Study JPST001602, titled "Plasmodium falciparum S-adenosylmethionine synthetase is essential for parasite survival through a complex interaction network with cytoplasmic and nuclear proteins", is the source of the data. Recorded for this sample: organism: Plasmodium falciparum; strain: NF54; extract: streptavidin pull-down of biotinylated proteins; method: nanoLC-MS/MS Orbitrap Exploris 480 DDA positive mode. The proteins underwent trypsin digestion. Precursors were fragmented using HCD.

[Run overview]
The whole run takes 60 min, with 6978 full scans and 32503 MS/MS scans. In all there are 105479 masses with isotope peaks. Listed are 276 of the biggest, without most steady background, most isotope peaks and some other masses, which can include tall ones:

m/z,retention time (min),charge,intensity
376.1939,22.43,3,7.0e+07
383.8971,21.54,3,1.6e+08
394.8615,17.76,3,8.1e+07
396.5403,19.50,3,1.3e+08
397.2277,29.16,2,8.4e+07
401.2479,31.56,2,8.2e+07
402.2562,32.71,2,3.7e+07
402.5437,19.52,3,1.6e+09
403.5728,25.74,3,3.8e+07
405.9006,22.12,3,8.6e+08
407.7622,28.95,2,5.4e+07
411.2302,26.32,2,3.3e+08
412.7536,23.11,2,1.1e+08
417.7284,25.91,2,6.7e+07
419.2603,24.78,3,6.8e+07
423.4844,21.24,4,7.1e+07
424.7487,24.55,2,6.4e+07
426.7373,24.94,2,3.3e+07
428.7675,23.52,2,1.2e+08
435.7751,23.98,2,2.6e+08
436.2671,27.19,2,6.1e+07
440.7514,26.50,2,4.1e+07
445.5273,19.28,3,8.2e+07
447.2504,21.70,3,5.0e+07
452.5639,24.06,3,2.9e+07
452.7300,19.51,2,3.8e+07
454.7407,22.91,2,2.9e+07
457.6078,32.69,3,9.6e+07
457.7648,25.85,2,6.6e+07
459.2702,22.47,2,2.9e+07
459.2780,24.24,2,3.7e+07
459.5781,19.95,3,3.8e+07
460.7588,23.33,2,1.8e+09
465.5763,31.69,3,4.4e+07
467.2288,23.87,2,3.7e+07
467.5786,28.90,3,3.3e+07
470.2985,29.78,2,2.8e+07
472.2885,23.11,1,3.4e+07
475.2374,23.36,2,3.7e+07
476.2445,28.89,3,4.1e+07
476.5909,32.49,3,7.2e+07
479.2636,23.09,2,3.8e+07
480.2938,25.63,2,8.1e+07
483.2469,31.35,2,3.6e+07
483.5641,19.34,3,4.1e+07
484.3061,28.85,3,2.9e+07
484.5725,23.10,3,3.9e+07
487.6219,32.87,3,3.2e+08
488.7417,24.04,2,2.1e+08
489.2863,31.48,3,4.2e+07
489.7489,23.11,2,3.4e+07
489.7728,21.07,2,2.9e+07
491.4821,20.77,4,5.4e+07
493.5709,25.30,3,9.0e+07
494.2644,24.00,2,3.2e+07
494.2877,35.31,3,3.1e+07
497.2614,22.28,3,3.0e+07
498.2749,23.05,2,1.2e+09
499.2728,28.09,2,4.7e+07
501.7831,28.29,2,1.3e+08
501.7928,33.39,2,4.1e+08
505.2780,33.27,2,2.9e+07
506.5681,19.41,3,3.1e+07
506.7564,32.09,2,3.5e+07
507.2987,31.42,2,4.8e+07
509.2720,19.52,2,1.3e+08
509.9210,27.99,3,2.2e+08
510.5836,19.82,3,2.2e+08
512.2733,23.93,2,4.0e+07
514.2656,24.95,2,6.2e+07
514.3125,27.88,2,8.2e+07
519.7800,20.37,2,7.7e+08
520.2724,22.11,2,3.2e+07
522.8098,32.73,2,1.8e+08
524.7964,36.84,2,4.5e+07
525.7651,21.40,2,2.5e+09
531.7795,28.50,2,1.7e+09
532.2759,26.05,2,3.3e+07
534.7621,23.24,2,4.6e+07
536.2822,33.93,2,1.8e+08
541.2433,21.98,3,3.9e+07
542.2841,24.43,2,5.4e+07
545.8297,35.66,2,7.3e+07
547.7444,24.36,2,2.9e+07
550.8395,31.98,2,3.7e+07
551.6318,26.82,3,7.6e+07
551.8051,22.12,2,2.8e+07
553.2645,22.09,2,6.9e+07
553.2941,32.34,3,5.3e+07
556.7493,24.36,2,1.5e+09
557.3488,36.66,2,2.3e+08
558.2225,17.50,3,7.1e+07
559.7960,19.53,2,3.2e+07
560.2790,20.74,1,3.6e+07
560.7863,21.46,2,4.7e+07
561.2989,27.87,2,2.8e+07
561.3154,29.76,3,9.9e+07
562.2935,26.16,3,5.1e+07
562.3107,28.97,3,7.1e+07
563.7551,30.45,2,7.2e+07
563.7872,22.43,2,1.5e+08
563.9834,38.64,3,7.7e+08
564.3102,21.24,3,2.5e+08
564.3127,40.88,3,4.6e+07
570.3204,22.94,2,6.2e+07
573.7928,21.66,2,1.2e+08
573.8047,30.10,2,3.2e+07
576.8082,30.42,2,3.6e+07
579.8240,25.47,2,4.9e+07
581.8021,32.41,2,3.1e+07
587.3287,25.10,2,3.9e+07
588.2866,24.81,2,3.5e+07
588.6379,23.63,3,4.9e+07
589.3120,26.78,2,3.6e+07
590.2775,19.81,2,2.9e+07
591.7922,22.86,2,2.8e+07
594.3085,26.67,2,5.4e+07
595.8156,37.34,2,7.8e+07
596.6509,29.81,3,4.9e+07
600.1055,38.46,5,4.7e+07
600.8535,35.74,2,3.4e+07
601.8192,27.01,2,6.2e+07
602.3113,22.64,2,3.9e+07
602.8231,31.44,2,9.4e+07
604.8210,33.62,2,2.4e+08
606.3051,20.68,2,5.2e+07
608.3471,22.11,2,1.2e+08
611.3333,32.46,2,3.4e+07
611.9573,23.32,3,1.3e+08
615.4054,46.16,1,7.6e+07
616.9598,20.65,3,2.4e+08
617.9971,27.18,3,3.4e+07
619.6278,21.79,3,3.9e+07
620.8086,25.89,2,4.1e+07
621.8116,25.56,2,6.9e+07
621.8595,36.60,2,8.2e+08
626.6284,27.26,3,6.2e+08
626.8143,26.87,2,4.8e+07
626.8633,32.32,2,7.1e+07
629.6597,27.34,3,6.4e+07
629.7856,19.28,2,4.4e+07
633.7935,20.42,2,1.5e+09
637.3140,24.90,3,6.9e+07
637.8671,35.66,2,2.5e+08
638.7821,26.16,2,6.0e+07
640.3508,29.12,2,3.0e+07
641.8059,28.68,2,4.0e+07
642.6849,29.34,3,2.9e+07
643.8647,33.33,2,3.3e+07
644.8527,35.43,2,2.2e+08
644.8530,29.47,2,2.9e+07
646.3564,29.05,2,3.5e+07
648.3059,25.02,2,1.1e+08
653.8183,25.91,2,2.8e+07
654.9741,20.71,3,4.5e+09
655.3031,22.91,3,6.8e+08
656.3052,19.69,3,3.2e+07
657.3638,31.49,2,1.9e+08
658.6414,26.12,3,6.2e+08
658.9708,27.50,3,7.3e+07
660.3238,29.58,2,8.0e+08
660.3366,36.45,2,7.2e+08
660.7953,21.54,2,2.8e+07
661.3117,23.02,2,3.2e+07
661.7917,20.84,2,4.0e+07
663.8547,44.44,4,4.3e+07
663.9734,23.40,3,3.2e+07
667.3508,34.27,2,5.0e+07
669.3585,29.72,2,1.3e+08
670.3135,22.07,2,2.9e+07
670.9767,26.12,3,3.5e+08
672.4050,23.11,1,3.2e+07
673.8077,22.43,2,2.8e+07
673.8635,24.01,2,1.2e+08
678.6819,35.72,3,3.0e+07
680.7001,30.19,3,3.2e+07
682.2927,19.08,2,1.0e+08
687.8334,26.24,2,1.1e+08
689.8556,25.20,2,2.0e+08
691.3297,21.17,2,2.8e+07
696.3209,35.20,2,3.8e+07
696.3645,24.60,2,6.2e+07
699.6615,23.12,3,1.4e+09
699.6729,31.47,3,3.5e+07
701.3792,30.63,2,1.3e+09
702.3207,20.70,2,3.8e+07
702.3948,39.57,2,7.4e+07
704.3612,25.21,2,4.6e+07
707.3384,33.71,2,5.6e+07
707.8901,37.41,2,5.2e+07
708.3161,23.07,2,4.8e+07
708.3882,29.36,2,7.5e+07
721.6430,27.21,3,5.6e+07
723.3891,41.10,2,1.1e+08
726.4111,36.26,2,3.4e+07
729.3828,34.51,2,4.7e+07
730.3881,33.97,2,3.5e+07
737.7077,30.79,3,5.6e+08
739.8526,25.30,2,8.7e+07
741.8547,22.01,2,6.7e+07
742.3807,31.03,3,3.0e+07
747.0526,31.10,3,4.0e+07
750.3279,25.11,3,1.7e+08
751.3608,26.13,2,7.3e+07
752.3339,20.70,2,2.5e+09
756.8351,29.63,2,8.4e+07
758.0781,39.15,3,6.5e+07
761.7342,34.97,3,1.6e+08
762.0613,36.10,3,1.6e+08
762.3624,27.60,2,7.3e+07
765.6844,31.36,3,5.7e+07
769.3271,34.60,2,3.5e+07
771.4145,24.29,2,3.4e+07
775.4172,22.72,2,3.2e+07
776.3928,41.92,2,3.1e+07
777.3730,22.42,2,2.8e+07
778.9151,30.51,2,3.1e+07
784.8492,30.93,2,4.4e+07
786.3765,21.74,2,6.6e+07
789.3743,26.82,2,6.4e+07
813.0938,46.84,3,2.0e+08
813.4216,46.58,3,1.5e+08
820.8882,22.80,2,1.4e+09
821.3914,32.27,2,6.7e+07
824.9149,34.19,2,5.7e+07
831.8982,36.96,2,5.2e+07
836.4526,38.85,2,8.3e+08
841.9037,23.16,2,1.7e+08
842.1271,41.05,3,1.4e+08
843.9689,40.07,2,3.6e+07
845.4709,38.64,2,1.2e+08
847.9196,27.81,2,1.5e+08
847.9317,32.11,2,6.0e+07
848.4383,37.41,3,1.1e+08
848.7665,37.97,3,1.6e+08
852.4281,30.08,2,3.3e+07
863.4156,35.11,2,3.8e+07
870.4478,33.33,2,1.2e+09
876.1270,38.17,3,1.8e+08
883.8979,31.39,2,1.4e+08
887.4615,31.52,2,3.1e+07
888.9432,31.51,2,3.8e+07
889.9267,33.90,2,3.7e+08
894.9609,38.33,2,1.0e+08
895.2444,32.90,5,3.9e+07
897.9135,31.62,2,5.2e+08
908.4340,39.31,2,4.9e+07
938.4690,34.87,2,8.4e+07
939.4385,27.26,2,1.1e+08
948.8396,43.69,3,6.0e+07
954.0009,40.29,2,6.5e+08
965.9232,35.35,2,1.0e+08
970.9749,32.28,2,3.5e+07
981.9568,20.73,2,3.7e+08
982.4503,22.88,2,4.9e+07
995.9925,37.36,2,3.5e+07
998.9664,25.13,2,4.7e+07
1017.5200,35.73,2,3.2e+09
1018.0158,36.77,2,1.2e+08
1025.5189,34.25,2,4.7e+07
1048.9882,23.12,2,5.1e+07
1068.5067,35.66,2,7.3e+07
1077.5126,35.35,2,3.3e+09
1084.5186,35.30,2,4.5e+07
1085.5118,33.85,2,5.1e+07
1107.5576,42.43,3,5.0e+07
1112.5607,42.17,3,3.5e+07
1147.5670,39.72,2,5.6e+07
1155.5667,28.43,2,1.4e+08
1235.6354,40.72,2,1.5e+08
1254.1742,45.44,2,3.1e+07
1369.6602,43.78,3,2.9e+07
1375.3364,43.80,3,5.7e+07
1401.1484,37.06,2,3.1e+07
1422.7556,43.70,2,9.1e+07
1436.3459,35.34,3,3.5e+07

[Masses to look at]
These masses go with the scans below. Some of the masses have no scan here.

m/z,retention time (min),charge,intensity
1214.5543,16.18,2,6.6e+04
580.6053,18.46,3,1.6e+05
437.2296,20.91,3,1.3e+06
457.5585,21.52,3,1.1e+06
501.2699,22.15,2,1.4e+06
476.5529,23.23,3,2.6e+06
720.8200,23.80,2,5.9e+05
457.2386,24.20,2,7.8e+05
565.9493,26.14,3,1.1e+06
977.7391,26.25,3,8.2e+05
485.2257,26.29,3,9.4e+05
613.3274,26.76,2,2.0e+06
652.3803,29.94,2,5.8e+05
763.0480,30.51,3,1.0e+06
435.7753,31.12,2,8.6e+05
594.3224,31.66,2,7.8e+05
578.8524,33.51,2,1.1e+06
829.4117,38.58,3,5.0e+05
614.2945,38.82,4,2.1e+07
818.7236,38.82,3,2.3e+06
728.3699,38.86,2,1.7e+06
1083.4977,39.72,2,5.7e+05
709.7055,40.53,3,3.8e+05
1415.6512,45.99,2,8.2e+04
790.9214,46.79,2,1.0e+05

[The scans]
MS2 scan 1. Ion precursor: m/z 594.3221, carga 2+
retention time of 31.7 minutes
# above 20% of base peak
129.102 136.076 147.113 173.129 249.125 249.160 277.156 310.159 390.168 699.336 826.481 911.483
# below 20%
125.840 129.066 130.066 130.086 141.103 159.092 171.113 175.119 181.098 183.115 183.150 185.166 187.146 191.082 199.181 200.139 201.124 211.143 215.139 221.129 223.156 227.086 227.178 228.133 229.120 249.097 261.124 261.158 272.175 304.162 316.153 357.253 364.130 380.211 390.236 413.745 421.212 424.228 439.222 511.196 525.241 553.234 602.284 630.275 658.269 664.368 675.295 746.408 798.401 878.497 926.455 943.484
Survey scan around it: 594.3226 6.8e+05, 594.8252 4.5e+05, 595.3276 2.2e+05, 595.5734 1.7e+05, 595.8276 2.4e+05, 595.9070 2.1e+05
Matched peaks: 147.113 [y1], 439.222 [y3], 602.284 [y4], 699.336 [y5], 798.401 [y6], 911.483 [y7], 277.156 [b2], 390.236 [b3], 129.102 [y1-18], 130.086 [y1-17], 421.212 [y3-18], 249.160 [a2], 199.181 [int(IL-28)], 227.178 [int(IL)], 261.124 [int(PY)], 390.168 [int(PYE)], 136.076 [imm(Y)]
First choice: YILVPYEYK
How sure: confident

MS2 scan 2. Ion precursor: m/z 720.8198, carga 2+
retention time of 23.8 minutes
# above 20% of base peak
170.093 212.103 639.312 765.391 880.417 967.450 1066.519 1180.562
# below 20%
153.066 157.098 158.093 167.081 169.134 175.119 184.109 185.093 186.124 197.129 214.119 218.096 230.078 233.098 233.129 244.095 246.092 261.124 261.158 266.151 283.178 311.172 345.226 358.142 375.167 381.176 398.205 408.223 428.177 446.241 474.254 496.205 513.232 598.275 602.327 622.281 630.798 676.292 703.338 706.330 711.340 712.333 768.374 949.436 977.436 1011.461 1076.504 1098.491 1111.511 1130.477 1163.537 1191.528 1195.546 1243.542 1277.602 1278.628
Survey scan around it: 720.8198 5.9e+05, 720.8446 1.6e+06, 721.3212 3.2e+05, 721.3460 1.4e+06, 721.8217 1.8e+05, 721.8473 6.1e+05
Matched peaks: 261.158 [y2], 408.223 [y3], 768.374 [y6], 1011.461 [y8], 1098.491 [y9], 1195.546 [y10], 598.275 [y10(2+)], 246.092 [b2], 218.096 [a2]
First choice: NMPSNESC(cam)LFNK
How sure: fairly confident
Probable second peptide in the scan: YPNVSDYQEAVR, 2+, precursor 720.84. Ions: 175.119 [y1], 261.124 [b2], 345.226 [y3], 375.167 [b3], 602.327 [y5], 676.292 [b6], 765.391 [y6], 880.417 [y7], 967.450 [y8], 1066.519 [y9], 1180.562 [y10]

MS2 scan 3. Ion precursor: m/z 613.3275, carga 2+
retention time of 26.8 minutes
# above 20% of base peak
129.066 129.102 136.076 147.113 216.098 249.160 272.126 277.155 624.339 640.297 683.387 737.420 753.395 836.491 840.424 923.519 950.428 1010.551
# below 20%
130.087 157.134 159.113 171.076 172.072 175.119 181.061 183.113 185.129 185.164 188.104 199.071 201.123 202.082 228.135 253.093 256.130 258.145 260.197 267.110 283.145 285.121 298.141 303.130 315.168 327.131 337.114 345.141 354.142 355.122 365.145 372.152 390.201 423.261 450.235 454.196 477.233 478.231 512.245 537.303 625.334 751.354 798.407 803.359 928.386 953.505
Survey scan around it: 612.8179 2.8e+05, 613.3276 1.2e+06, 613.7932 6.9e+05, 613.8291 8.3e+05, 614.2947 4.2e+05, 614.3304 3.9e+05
Matched peaks: 147.113 [y1], 260.197 [y2], 423.261 [y3], 537.303 [y4], 624.339 [y5], 737.420 [y6], 836.491 [y7], 923.519 [y8], 1010.551 [y9], 216.098 [b2], 303.130 [b3], 129.102 [y1-18], 130.087 [y1-17], 199.071 [b2-17], 285.121 [b3-18], 372.152 [b4-18], 188.104 [a2], 183.113 [int(IS-18)], 201.123 [int(IS)], 202.082 [int(NS)], 315.168 [int(ISN)], 365.145 [int(SNY)], 478.231 [int(ISNY)], 136.076 [imm(Y)]
First choice: TNSSVISNYIK
How sure: confident
Probable second peptide in the scan: YIFYYSNEK, 2+, precursor 613.79. Ions: 277.155 [b2], 390.201 [y3], 477.233 [y4], 640.297 [y5], 803.359 [y6], 950.428 [y7]

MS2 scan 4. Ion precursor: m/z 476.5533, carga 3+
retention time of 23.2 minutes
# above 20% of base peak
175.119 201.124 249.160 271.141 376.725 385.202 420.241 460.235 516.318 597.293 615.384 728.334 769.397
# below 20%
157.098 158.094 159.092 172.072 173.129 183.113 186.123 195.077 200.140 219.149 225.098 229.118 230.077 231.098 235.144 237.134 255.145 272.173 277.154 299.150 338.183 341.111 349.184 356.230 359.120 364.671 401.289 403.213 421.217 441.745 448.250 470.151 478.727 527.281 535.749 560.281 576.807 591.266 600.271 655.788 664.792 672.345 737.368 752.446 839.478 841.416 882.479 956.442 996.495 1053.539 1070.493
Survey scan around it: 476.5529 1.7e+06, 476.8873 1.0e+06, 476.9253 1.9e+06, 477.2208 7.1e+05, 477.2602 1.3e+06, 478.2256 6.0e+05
Matched peaks: 175.119 [y1], 272.173 [y2], 403.213 [y3], 460.235 [y4], 597.293 [y5], 299.150 [y5(2+)], 728.334 [y6], 364.671 [y6(2+)], 841.416 [y7], 421.217 [y7(2+)], 956.442 [y8], 478.727 [y8(2+)], 1070.493 [y9], 535.749 [y9(2+)], 600.271 [y10(2+)], 664.792 [y11(2+)], 229.118 [b2], 158.094 [y1-17], 255.145 [y2-17], 385.202 [y3-18], 591.266 [y10-18(2+)], 655.788 [y11-18(2+)], 201.124 [a2], 341.111 [int(END-18)], 359.120 [int(END)]
First choice: VEENDLMHGMPR
How sure: confident
Probable second peptide in the scan: IYVGNLPSHVSSR, 3+, precursor 476.93. Ions: 277.154 [b2], 349.184 [y3], 448.250 [y4], 672.345 [y6], 769.397 [y7], 882.479 [y8], 1053.539 [y10]

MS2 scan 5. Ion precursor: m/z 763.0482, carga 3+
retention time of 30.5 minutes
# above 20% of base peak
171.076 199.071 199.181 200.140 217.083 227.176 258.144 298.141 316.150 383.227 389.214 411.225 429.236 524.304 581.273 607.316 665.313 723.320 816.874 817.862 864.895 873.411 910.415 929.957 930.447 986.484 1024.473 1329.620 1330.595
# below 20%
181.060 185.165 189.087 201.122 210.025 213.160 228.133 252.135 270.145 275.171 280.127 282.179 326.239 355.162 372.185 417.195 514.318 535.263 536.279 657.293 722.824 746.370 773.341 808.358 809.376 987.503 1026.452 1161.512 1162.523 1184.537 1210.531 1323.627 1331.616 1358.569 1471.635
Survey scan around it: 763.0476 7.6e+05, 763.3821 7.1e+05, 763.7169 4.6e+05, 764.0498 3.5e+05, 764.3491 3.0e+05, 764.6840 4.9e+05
Matched peaks: 275.171 [y2], 389.214 [y3], 536.279 [y4], 607.316 [y5], 809.376 [y7], 910.415 [y8], 1024.473 [y9], 1161.512 [y10], 581.273 [y10(2+)], 1329.620 [y12], 665.313 [y12(2+)], 722.824 [y13(2+)], 773.341 [y14(2+)], 816.874 [y15(2+)], 873.411 [y16(2+)], 929.957 [y17(2+)], 986.484 [y18(2+)], 217.083 [b2], 316.150 [b3], 429.236 [b4], 258.144 [y2-17], 372.185 [y3-17], 808.358 [y15-17(2+)], 864.895 [y16-17(2+)], 199.071 [b2-18], 298.141 [b3-18], 411.225 [b4-18], 524.304 [b5-18], 189.087 [a2], 185.165 [int(VL-28)], 199.181 [int(LL-28)], 201.122 [int(LS)], 213.160 [int(VL)], 227.176 [int(LL)], 417.195 [int(LSTD)], 1162.523 [y10 iso1]
First choice: ESVLLLSTDPAHNTSDAFNQK
How sure: confident

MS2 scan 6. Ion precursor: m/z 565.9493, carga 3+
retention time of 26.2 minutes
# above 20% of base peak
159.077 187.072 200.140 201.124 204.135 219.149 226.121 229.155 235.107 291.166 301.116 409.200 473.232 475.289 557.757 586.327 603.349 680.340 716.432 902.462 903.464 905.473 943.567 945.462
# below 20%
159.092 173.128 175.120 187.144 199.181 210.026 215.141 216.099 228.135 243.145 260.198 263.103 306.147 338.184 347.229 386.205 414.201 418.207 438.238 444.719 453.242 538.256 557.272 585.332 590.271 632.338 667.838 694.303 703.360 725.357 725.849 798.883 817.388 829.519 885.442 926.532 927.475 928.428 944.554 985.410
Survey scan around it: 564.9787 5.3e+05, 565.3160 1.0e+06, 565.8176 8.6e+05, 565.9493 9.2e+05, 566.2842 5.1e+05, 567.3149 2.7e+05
Matched peaks: 175.120 [y1], 418.207 [y3], 632.338 [y5], 945.462 [y8], 473.232 [y8(2+)], 667.838 [y11(2+)], 725.357 [y12(2+)], 798.883 [y13(2+)], 928.428 [y8-17], 219.149 [a2]
First choice: VFDFNKPSETLENR
How sure: confident

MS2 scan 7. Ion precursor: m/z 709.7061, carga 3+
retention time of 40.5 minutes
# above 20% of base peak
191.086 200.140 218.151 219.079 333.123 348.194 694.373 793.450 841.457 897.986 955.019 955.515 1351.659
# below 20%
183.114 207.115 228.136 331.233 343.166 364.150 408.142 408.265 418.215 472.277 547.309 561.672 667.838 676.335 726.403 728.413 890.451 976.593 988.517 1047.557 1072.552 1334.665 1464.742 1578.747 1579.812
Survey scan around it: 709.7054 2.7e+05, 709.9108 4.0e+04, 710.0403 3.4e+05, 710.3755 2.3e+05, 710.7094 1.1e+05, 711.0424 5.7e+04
Matched peaks: 218.151 [y2], 331.233 [y3], 547.309 [y5], 694.373 [y6], 793.450 [y7], 728.413 [y12(2+)], 841.457 [y14(2+)], 897.986 [y15(2+)], 955.019 [y16(2+)], 219.079 [b2], 333.123 [b3], 1334.665 [b11], 667.838 [b11(2+)], 200.140 [y2-18], 191.086 [a2], 228.136 [int(NL)], 348.194 [int(VFT)], 364.150 [int(FTD)], 955.515 [y16(2+) iso1]
First choice: SMNLPERPFVYVFTDIAK
How sure: confident

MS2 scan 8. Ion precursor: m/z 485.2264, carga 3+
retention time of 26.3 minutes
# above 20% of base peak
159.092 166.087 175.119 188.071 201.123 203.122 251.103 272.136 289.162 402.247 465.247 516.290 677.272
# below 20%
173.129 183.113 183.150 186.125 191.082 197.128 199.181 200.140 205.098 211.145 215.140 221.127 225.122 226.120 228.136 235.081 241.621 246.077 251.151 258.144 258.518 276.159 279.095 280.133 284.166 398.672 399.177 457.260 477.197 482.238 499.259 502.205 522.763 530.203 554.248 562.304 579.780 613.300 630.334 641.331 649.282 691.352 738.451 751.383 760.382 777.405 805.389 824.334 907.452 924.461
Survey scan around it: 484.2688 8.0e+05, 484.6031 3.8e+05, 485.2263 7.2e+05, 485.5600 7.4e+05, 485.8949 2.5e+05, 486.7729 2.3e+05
Matched peaks: 175.119 [y1], 289.162 [y2], 402.247 [y3], 516.290 [y4], 630.334 [y5], 777.405 [y6], 924.461 [y7], 279.095 [b2], 530.203 [b4], 677.272 [b5], 824.334 [b6], 272.136 [y2-17], 499.259 [y4-17], 613.300 [y5-17], 760.382 [y6-17], 907.452 [y7-17], 522.763 [y8-17(2+)], 579.780 [y9-17(2+)], 251.103 [a2], 502.205 [a4], 200.140 [int(NI-28)], 228.136 [int(NI)], 399.177 [int(NHF)]
First choice: DYNHFFNNINR
How sure: confident

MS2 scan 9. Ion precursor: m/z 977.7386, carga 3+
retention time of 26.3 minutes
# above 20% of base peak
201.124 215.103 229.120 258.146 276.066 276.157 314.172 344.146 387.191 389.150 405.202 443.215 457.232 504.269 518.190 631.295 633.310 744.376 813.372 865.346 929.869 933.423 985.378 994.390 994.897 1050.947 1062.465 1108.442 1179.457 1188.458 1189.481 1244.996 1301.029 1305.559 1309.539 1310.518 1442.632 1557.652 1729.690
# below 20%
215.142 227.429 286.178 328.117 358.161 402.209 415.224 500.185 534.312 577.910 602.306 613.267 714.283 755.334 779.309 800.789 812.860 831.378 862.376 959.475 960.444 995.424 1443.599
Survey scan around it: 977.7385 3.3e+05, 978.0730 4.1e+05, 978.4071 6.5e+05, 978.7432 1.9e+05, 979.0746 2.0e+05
Matched peaks: 276.157 [y2], 405.202 [y3], 504.269 [y4], 633.310 [y5], 862.376 [y7], 933.423 [y8], 1062.465 [y9], 1305.559 [y11], 1557.652 [y13], 779.309 [y13(2+)], 1729.690 [y15], 865.346 [y15(2+)], 929.869 [y16(2+)], 994.390 [y17(2+)], 1050.947 [y18(2+)], 1108.442 [y19(2+)], 1188.458 [y20(2+)], 1244.996 [y21(2+)], 1309.539 [y22(2+)], 215.103 [b2], 314.172 [b3], 443.215 [b4], 258.146 [y2-18], 387.191 [y3-18], 985.378 [y17-18(2+)], 1179.457 [y20-18(2+)], 1301.029 [y22-17(2+)], 286.178 [a3], 201.124 [int(VE-28)], 229.120 [int(VE)], 276.066 [int(C(cam)D)], 344.146 [int(DVE)], 358.161 [int(DIE)], 389.150 [int(LC(cam)D)], 457.232 [int(DVEL)], 994.897 [y17(2+) iso1]
First choice: VDVELC(cam)DIEEGDDHNEEANDEVEEK
How sure: confident

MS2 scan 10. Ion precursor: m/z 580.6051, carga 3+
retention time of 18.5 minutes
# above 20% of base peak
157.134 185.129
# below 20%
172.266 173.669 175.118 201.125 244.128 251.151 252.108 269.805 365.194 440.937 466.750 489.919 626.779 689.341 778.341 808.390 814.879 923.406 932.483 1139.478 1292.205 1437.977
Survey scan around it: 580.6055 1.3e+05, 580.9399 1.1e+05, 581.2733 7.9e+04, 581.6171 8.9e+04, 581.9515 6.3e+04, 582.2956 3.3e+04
Matched peaks: 808.390 [y7], 923.406 [y8], 626.779 [y11(2+)], 778.341 [y14(2+)], 185.129 [b2], 157.134 [a2]
First choice: ALATMNSQDMASDEKK
How sure: fairly confident

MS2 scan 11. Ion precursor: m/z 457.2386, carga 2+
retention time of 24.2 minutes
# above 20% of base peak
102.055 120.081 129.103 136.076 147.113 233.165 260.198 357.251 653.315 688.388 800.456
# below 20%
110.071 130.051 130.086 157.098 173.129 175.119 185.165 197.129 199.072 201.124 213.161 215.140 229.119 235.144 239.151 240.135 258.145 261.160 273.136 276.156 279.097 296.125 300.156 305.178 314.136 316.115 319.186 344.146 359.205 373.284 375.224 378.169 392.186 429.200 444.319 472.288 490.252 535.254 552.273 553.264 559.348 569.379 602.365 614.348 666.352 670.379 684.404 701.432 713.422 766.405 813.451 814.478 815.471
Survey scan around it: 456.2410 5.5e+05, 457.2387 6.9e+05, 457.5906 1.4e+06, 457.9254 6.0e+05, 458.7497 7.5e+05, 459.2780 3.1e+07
Matched peaks: 147.113 [y1], 276.156 [y2], 375.224 [y3], 490.252 [y4], 653.315 [y5], 766.405 [y6], 261.160 [b2], 129.103 [y1-18], 130.086 [y1-17], 258.145 [y2-18], 233.165 [a2], 344.146 [int(DVE)], 378.169 [int(YDV)], 102.055 [imm(E)], 120.081 [imm(F)], 136.076 [imm(Y)]
First choice: FIYDVEK
How sure: confident

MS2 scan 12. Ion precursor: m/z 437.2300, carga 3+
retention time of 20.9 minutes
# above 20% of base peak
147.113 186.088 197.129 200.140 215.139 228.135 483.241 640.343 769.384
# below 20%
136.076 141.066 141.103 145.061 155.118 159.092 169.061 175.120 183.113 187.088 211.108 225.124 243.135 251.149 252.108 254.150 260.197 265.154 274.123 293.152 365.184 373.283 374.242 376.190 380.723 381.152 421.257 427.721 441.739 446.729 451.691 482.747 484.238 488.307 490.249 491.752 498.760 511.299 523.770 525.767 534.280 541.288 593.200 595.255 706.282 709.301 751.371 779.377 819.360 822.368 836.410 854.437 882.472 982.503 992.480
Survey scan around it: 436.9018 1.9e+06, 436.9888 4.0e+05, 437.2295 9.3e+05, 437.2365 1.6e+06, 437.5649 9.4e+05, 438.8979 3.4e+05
Matched peaks: 147.113 [y1], 260.197 [y2], 374.242 [y3], 511.299 [y4], 640.343 [y5], 769.384 [y6], 882.472 [y7], 441.739 [y7(2+)], 498.760 [y8(2+)], 534.280 [y9(2+)], 243.135 [b2], 751.371 [y6-18], 376.190 [y6-18(2+)], 490.249 [y8-17(2+)], 525.767 [y9-17(2+)], 225.124 [b2-18], 215.139 [a2], 381.152 [int(EHN)]
First choice: ELANLEEHNLK
How sure: confident
Probable second peptide in the scan: NIVQDNHDIIK, 3+, precursor 436.90. Ions: 228.135 [b2], 373.283 [y3], 488.307 [y4], 854.437 [y7], 982.503 [y8]

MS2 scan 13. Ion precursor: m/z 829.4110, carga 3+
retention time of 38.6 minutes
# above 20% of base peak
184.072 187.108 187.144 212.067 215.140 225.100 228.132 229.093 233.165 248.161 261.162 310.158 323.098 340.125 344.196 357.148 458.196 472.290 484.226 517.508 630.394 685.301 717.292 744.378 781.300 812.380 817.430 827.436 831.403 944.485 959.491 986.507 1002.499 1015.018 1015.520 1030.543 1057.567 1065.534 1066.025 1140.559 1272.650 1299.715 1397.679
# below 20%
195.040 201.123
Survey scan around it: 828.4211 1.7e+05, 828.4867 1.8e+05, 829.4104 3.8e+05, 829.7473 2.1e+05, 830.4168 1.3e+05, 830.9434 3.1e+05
Matched peaks: 248.161 [y2], 744.378 [y6], 831.403 [y7], 944.485 [y8], 1057.567 [y9], 1299.715 [y11], 827.436 [y12(2+)], 986.507 [y15(2+)], 1015.018 [y16(2+)], 1065.534 [y17(2+)], 229.093 [b2], 357.148 [b3], 458.196 [b4], 212.067 [b2-17], 340.125 [b3-17]
First choice: NNQTGGNFK(bio)ELLLSHDMITK
How sure: fairly confident

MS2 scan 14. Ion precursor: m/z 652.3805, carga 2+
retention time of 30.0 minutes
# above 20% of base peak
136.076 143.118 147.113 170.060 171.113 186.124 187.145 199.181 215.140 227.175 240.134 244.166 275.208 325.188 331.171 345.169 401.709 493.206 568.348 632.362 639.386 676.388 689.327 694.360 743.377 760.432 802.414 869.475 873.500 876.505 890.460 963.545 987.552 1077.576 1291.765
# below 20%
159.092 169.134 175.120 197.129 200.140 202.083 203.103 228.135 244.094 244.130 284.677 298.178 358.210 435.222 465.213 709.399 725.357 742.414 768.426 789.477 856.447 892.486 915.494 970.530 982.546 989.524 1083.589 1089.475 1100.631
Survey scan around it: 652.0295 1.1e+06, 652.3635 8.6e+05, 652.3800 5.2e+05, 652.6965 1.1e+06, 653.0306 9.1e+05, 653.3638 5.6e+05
Matched peaks: 147.113 [y1], 676.388 [y6], 789.477 [y7], 876.505 [y8], 963.545 [y9], 1077.576 [y10], 227.175 [b2], 199.181 [a2]
First choice: LLNSSLTLSEVK
How sure: confident
Probable second peptide in the scan: VAPEEHPVLLTEAPLNPK, 3+, precursor 652.03. Ions: 171.113 [b2], 244.166 [y2], 358.210 [y3], 568.348 [y5], 639.386 [y6], 768.426 [y7], 869.475 [y8], 1291.765 [y12]

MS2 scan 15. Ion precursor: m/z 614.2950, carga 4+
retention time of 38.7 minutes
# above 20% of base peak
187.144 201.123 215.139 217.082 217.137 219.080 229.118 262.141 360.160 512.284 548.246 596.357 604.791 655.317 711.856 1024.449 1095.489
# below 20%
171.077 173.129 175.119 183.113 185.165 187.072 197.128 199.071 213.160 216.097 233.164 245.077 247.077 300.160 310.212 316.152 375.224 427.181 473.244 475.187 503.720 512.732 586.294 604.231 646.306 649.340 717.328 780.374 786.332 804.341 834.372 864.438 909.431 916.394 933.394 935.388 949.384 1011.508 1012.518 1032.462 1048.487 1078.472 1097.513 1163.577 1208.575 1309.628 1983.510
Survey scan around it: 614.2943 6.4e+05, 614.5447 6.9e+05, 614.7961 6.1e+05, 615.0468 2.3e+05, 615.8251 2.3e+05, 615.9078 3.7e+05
Matched peaks: 262.141 [y2], 375.224 [y3], 512.284 [y4], 649.340 [y5], 780.374 [y6], 909.431 [y7], 1024.449 [y8], 512.732 [y8(2+)], 1095.489 [y9], 548.246 [y9(2+)], 1208.575 [y10], 604.791 [y10(2+)], 1309.628 [y11], 655.317 [y11(2+)], 711.856 [y12(2+)], 229.118 [b2], 360.160 [b3], 473.244 [b4], 804.341 [b7], 933.394 [b8], 1032.462 [b9], 503.720 [y8-18(2+)], 1078.472 [y9-17], 646.306 [y11-18(2+)], 786.332 [b7-18], 201.123 [a2], 185.165 [int(VL-28)], 187.072 [int(AD)], 187.144 [int(LT-28)], 197.128 [int(LT-18)], 199.071 [int(ES-18)], 213.160 [int(VL)], 215.139 [int(LT)], 217.082 [int(ES)], 219.080 [int(DM-28)], 245.077 [int(DE)], 247.077 [int(DM)], 316.152 [int(SEV)], 475.187 [int(DMID)]
First choice: IDMIDESEVLTIADEMHHIDK
How sure: confident

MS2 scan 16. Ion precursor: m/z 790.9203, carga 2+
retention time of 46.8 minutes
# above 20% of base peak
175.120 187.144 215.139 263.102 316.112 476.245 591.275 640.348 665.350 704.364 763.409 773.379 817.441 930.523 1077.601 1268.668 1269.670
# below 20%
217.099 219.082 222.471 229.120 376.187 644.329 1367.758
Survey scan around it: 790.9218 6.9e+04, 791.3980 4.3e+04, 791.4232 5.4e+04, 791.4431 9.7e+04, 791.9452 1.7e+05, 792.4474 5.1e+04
Matched peaks: 175.120 [y1], 476.245 [y4], 591.275 [y5], 704.364 [y6], 817.441 [y7], 930.523 [y8], 1077.601 [y9], 263.102 [b2], 376.187 [b3], 229.120 [int(DL)]
First choice: FDLQFLLLDVSDR
How sure: confident

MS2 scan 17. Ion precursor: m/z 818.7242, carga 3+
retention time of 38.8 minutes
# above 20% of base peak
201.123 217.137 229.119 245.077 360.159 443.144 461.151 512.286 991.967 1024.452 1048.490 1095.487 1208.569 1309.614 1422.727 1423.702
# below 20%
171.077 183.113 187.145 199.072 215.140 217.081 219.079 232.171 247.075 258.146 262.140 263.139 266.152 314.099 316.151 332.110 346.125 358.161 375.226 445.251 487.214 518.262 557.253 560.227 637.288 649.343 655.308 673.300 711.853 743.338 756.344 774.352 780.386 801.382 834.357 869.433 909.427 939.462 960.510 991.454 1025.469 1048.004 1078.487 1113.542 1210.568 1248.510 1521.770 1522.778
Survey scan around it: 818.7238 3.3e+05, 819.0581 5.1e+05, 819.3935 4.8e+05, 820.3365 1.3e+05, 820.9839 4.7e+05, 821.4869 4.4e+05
The same neutral mass as scan 15, at another charge and at about the same time. Shared peaks include that scan's y6, y7, y8, y9, y10, y11, y11(2+) and y12(2+).
Matched peaks: 262.140 [y2], 375.226 [y3], 512.286 [y4], 649.343 [y5], 780.386 [y6], 909.427 [y7], 1024.452 [y8], 1095.487 [y9], 1208.569 [y10], 1309.614 [y11], 655.308 [y11(2+)], 1422.727 [y12], 711.853 [y12(2+)], 1521.770 [y13], 869.433 [y15(2+)], 991.454 [y17(2+)], 1048.004 [y18(2+)], 1113.542 [y19(2+)], 229.119 [b2], 360.159 [b3], 201.123 [a2], 187.145 [int(LT-28)], 199.072 [int(ES-18)], 215.140 [int(LT)], 217.081 [int(ES)], 219.079 [int(DM-28)], 245.077 [int(DE)], 247.075 [int(DM)], 314.099 [int(DES-18)], 316.151 [int(SEV)], 332.110 [int(DES)], 346.125 [int(ESE)], 358.161 [int(IDE)], 461.151 [int(DESE)], 1522.778 [y13 iso1]
First choice: IDMIDESEVLTIADEMHHIDK
How sure: confident

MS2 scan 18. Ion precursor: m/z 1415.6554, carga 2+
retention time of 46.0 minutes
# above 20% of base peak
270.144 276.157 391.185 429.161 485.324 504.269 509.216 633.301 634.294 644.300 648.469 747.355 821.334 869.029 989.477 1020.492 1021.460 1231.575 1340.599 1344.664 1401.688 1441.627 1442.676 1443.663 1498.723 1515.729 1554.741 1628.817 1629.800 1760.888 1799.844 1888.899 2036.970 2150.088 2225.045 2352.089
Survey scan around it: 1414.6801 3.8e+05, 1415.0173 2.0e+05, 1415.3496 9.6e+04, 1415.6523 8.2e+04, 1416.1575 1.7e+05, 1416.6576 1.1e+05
Matched peaks: 276.157 [y2], 391.185 [y3], 504.269 [y4], 633.301 [y5], 747.355 [y6], 989.477 [y8], 1231.575 [y10], 1344.664 [y11], 1401.688 [y12], 1515.729 [y13], 1628.817 [y14], 1888.899 [y16], 1498.723 [y13-17], 270.144 [b3-18]
First choice: ISSMGMSTFEMINGLQNEINELDEK
How sure: confident

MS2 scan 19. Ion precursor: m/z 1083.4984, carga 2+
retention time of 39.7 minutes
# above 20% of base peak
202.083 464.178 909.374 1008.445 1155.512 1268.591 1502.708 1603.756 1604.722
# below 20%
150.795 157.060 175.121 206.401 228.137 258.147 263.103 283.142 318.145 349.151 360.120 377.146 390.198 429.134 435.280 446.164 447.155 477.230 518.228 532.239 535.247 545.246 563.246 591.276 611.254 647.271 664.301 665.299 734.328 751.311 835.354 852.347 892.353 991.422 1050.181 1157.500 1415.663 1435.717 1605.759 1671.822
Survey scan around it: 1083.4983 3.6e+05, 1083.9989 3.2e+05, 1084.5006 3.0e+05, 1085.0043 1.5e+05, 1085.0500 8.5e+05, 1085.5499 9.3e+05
Matched peaks: 390.198 [y3], 477.230 [y4], 591.276 [y5], 852.347 [y7], 909.374 [y8], 1008.445 [y9], 1155.512 [y10], 1268.591 [y11], 1502.708 [y13], 1603.756 [y14], 202.083 [b2], 349.151 [b3], 464.178 [b4], 563.246 [b5], 664.301 [b6], 1415.663 [b13], 258.147 [y2-18], 892.353 [y8-17], 991.422 [y9-17], 446.164 [b4-18], 447.155 [b4-17], 545.246 [b5-18], 647.271 [b6-17], 263.103 [int(FD)], 377.146 [int(NFD)]
First choice: SNFDVTSFIFVGTC(cam)NSNEK
How sure: confident

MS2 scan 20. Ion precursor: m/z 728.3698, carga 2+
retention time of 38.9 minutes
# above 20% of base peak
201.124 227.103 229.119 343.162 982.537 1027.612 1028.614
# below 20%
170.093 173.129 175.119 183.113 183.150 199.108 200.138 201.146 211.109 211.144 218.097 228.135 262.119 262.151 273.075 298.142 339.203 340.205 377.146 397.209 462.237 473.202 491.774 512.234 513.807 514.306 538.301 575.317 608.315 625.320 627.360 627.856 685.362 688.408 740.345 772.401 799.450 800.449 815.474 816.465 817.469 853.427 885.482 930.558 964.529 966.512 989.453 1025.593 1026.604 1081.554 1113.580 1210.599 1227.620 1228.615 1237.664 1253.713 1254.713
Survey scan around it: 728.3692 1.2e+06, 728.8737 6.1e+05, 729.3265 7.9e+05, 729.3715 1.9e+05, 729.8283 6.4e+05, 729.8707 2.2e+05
Matched peaks: 175.119 [y1], 262.151 [y2], 538.301 [y4], 685.362 [y5], 772.401 [y6], 885.482 [y7], 982.537 [y8], 491.774 [y8(2+)], 1113.580 [y9], 1227.620 [y10], 229.119 [b2], 343.162 [b3], 964.529 [y8-18], 1210.599 [y10-17], 211.109 [b2-18], 201.124 [a2], 183.150 [int(PI-28)], 200.138 [int(IN-28)], 211.144 [int(PI)], 228.135 [int(IN)], 1228.615 [y10 iso1]
First choice: DINMPISFYISR
How sure: confident

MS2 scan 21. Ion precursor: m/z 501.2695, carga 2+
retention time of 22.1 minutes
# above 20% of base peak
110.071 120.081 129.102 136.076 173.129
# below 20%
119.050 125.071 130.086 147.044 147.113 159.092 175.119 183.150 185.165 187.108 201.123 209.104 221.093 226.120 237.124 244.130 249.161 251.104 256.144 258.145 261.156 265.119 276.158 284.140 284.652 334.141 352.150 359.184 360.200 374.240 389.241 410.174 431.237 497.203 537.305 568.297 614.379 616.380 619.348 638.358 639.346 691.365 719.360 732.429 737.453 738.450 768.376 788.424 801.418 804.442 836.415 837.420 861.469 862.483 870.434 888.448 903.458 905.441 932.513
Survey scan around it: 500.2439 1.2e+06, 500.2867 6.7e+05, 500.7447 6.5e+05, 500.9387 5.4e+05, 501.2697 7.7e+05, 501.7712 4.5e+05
Matched peaks: 147.113 [y1], 261.156 [y2], 374.240 [y3], 537.305 [y4], 638.358 [y5], 801.418 [y6], 888.448 [y7], 201.123 [b2], 129.102 [y1-18], 130.086 [y1-17], 244.130 [y2-17], 870.434 [y7-18], 837.420 [b7-18], 173.129 [a2], 237.124 [int(YT-28)], 251.104 [int(SY)], 265.119 [int(YT)], 334.141 [int(SYT-18)], 352.150 [int(SYT)], 136.076 [imm(Y)]
First choice: LSYTYINK
How sure: confident

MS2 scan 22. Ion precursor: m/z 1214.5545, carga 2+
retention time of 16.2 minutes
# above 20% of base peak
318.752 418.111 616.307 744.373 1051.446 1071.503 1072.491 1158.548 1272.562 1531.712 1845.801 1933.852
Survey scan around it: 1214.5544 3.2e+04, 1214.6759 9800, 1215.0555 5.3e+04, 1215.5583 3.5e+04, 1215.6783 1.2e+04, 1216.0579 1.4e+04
Matched peaks: 616.307 [y5], 744.373 [y6], 1071.503 [y9], 1158.548 [y10], 1272.562 [y11], 1531.712 [y14], 1845.801 [y17]
First choice: VNNPASGEQGTTNSPTEQPDQTR
How sure: fairly confident

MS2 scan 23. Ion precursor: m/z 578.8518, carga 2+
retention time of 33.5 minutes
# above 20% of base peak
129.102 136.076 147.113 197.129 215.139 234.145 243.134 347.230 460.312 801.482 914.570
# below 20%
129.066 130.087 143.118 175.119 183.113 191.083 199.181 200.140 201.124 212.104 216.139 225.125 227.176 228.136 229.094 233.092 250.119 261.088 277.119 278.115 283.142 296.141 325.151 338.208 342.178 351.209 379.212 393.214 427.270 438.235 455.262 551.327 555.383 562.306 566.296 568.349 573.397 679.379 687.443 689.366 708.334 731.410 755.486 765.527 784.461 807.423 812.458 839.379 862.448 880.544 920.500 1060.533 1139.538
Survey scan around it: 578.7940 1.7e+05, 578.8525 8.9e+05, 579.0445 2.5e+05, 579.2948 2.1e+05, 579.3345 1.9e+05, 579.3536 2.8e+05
Matched peaks: 147.113 [y1], 234.145 [y2], 347.230 [y3], 460.312 [y4], 573.397 [y5], 687.443 [y6], 801.482 [y7], 914.570 [y8], 243.134 [b2], 129.102 [y1-18], 130.087 [y1-17], 555.383 [y5-18], 784.461 [y7-17], 225.125 [b2-18], 338.208 [b3-18], 566.296 [b5-18], 679.379 [b6-18], 215.139 [a2], 183.113 [int(LS-18)], 199.181 [int(IL-28)], 200.140 [int(LN-28)], 201.124 [int(LS)], 227.176 [int(IL)], 228.136 [int(LN)], 229.094 [int(NN)], 342.178 [int(LNN)], 455.262 [int(ILNN)]
First choice: EILNNILLSK
How sure: confident

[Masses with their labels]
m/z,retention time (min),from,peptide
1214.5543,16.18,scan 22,VNNPASGEQGTTNSPTEQPDQTR
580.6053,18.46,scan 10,ALATMNSQDMASDEKK
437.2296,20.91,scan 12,ELANLEEHNLK
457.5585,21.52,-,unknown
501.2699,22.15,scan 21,LSYTYINK
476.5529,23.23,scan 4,VEENDLMHGMPR
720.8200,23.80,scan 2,NMPSNESC(cam)LFNK
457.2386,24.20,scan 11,FIYDVEK
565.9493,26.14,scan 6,VFDFNKPSETLENR
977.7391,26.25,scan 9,VDVELC(cam)DIEEGDDHNEEANDEVEEK
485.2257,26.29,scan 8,DYNHFFNNINR
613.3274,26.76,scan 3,TNSSVISNYIK
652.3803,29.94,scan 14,LLNSSLTLSEVK
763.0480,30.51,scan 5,ESVLLLSTDPAHNTSDAFNQK
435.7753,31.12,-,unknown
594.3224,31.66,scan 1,YILVPYEYK
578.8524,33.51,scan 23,EILNNILLSK
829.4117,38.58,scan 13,NNQTGGNFK(bio)ELLLSHDMITK
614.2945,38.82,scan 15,IDMIDESEVLTIADEMHHIDK
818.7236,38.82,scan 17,IDMIDESEVLTIADEMHHIDK
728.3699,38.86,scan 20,DINMPISFYISR
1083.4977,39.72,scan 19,SNFDVTSFIFVGTC(cam)NSNEK
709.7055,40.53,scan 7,SMNLPERPFVYVFTDIAK
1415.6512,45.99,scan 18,ISSMGMSTFEMINGLQNEINELDEK
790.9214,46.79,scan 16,FDLQFLLLDVSDR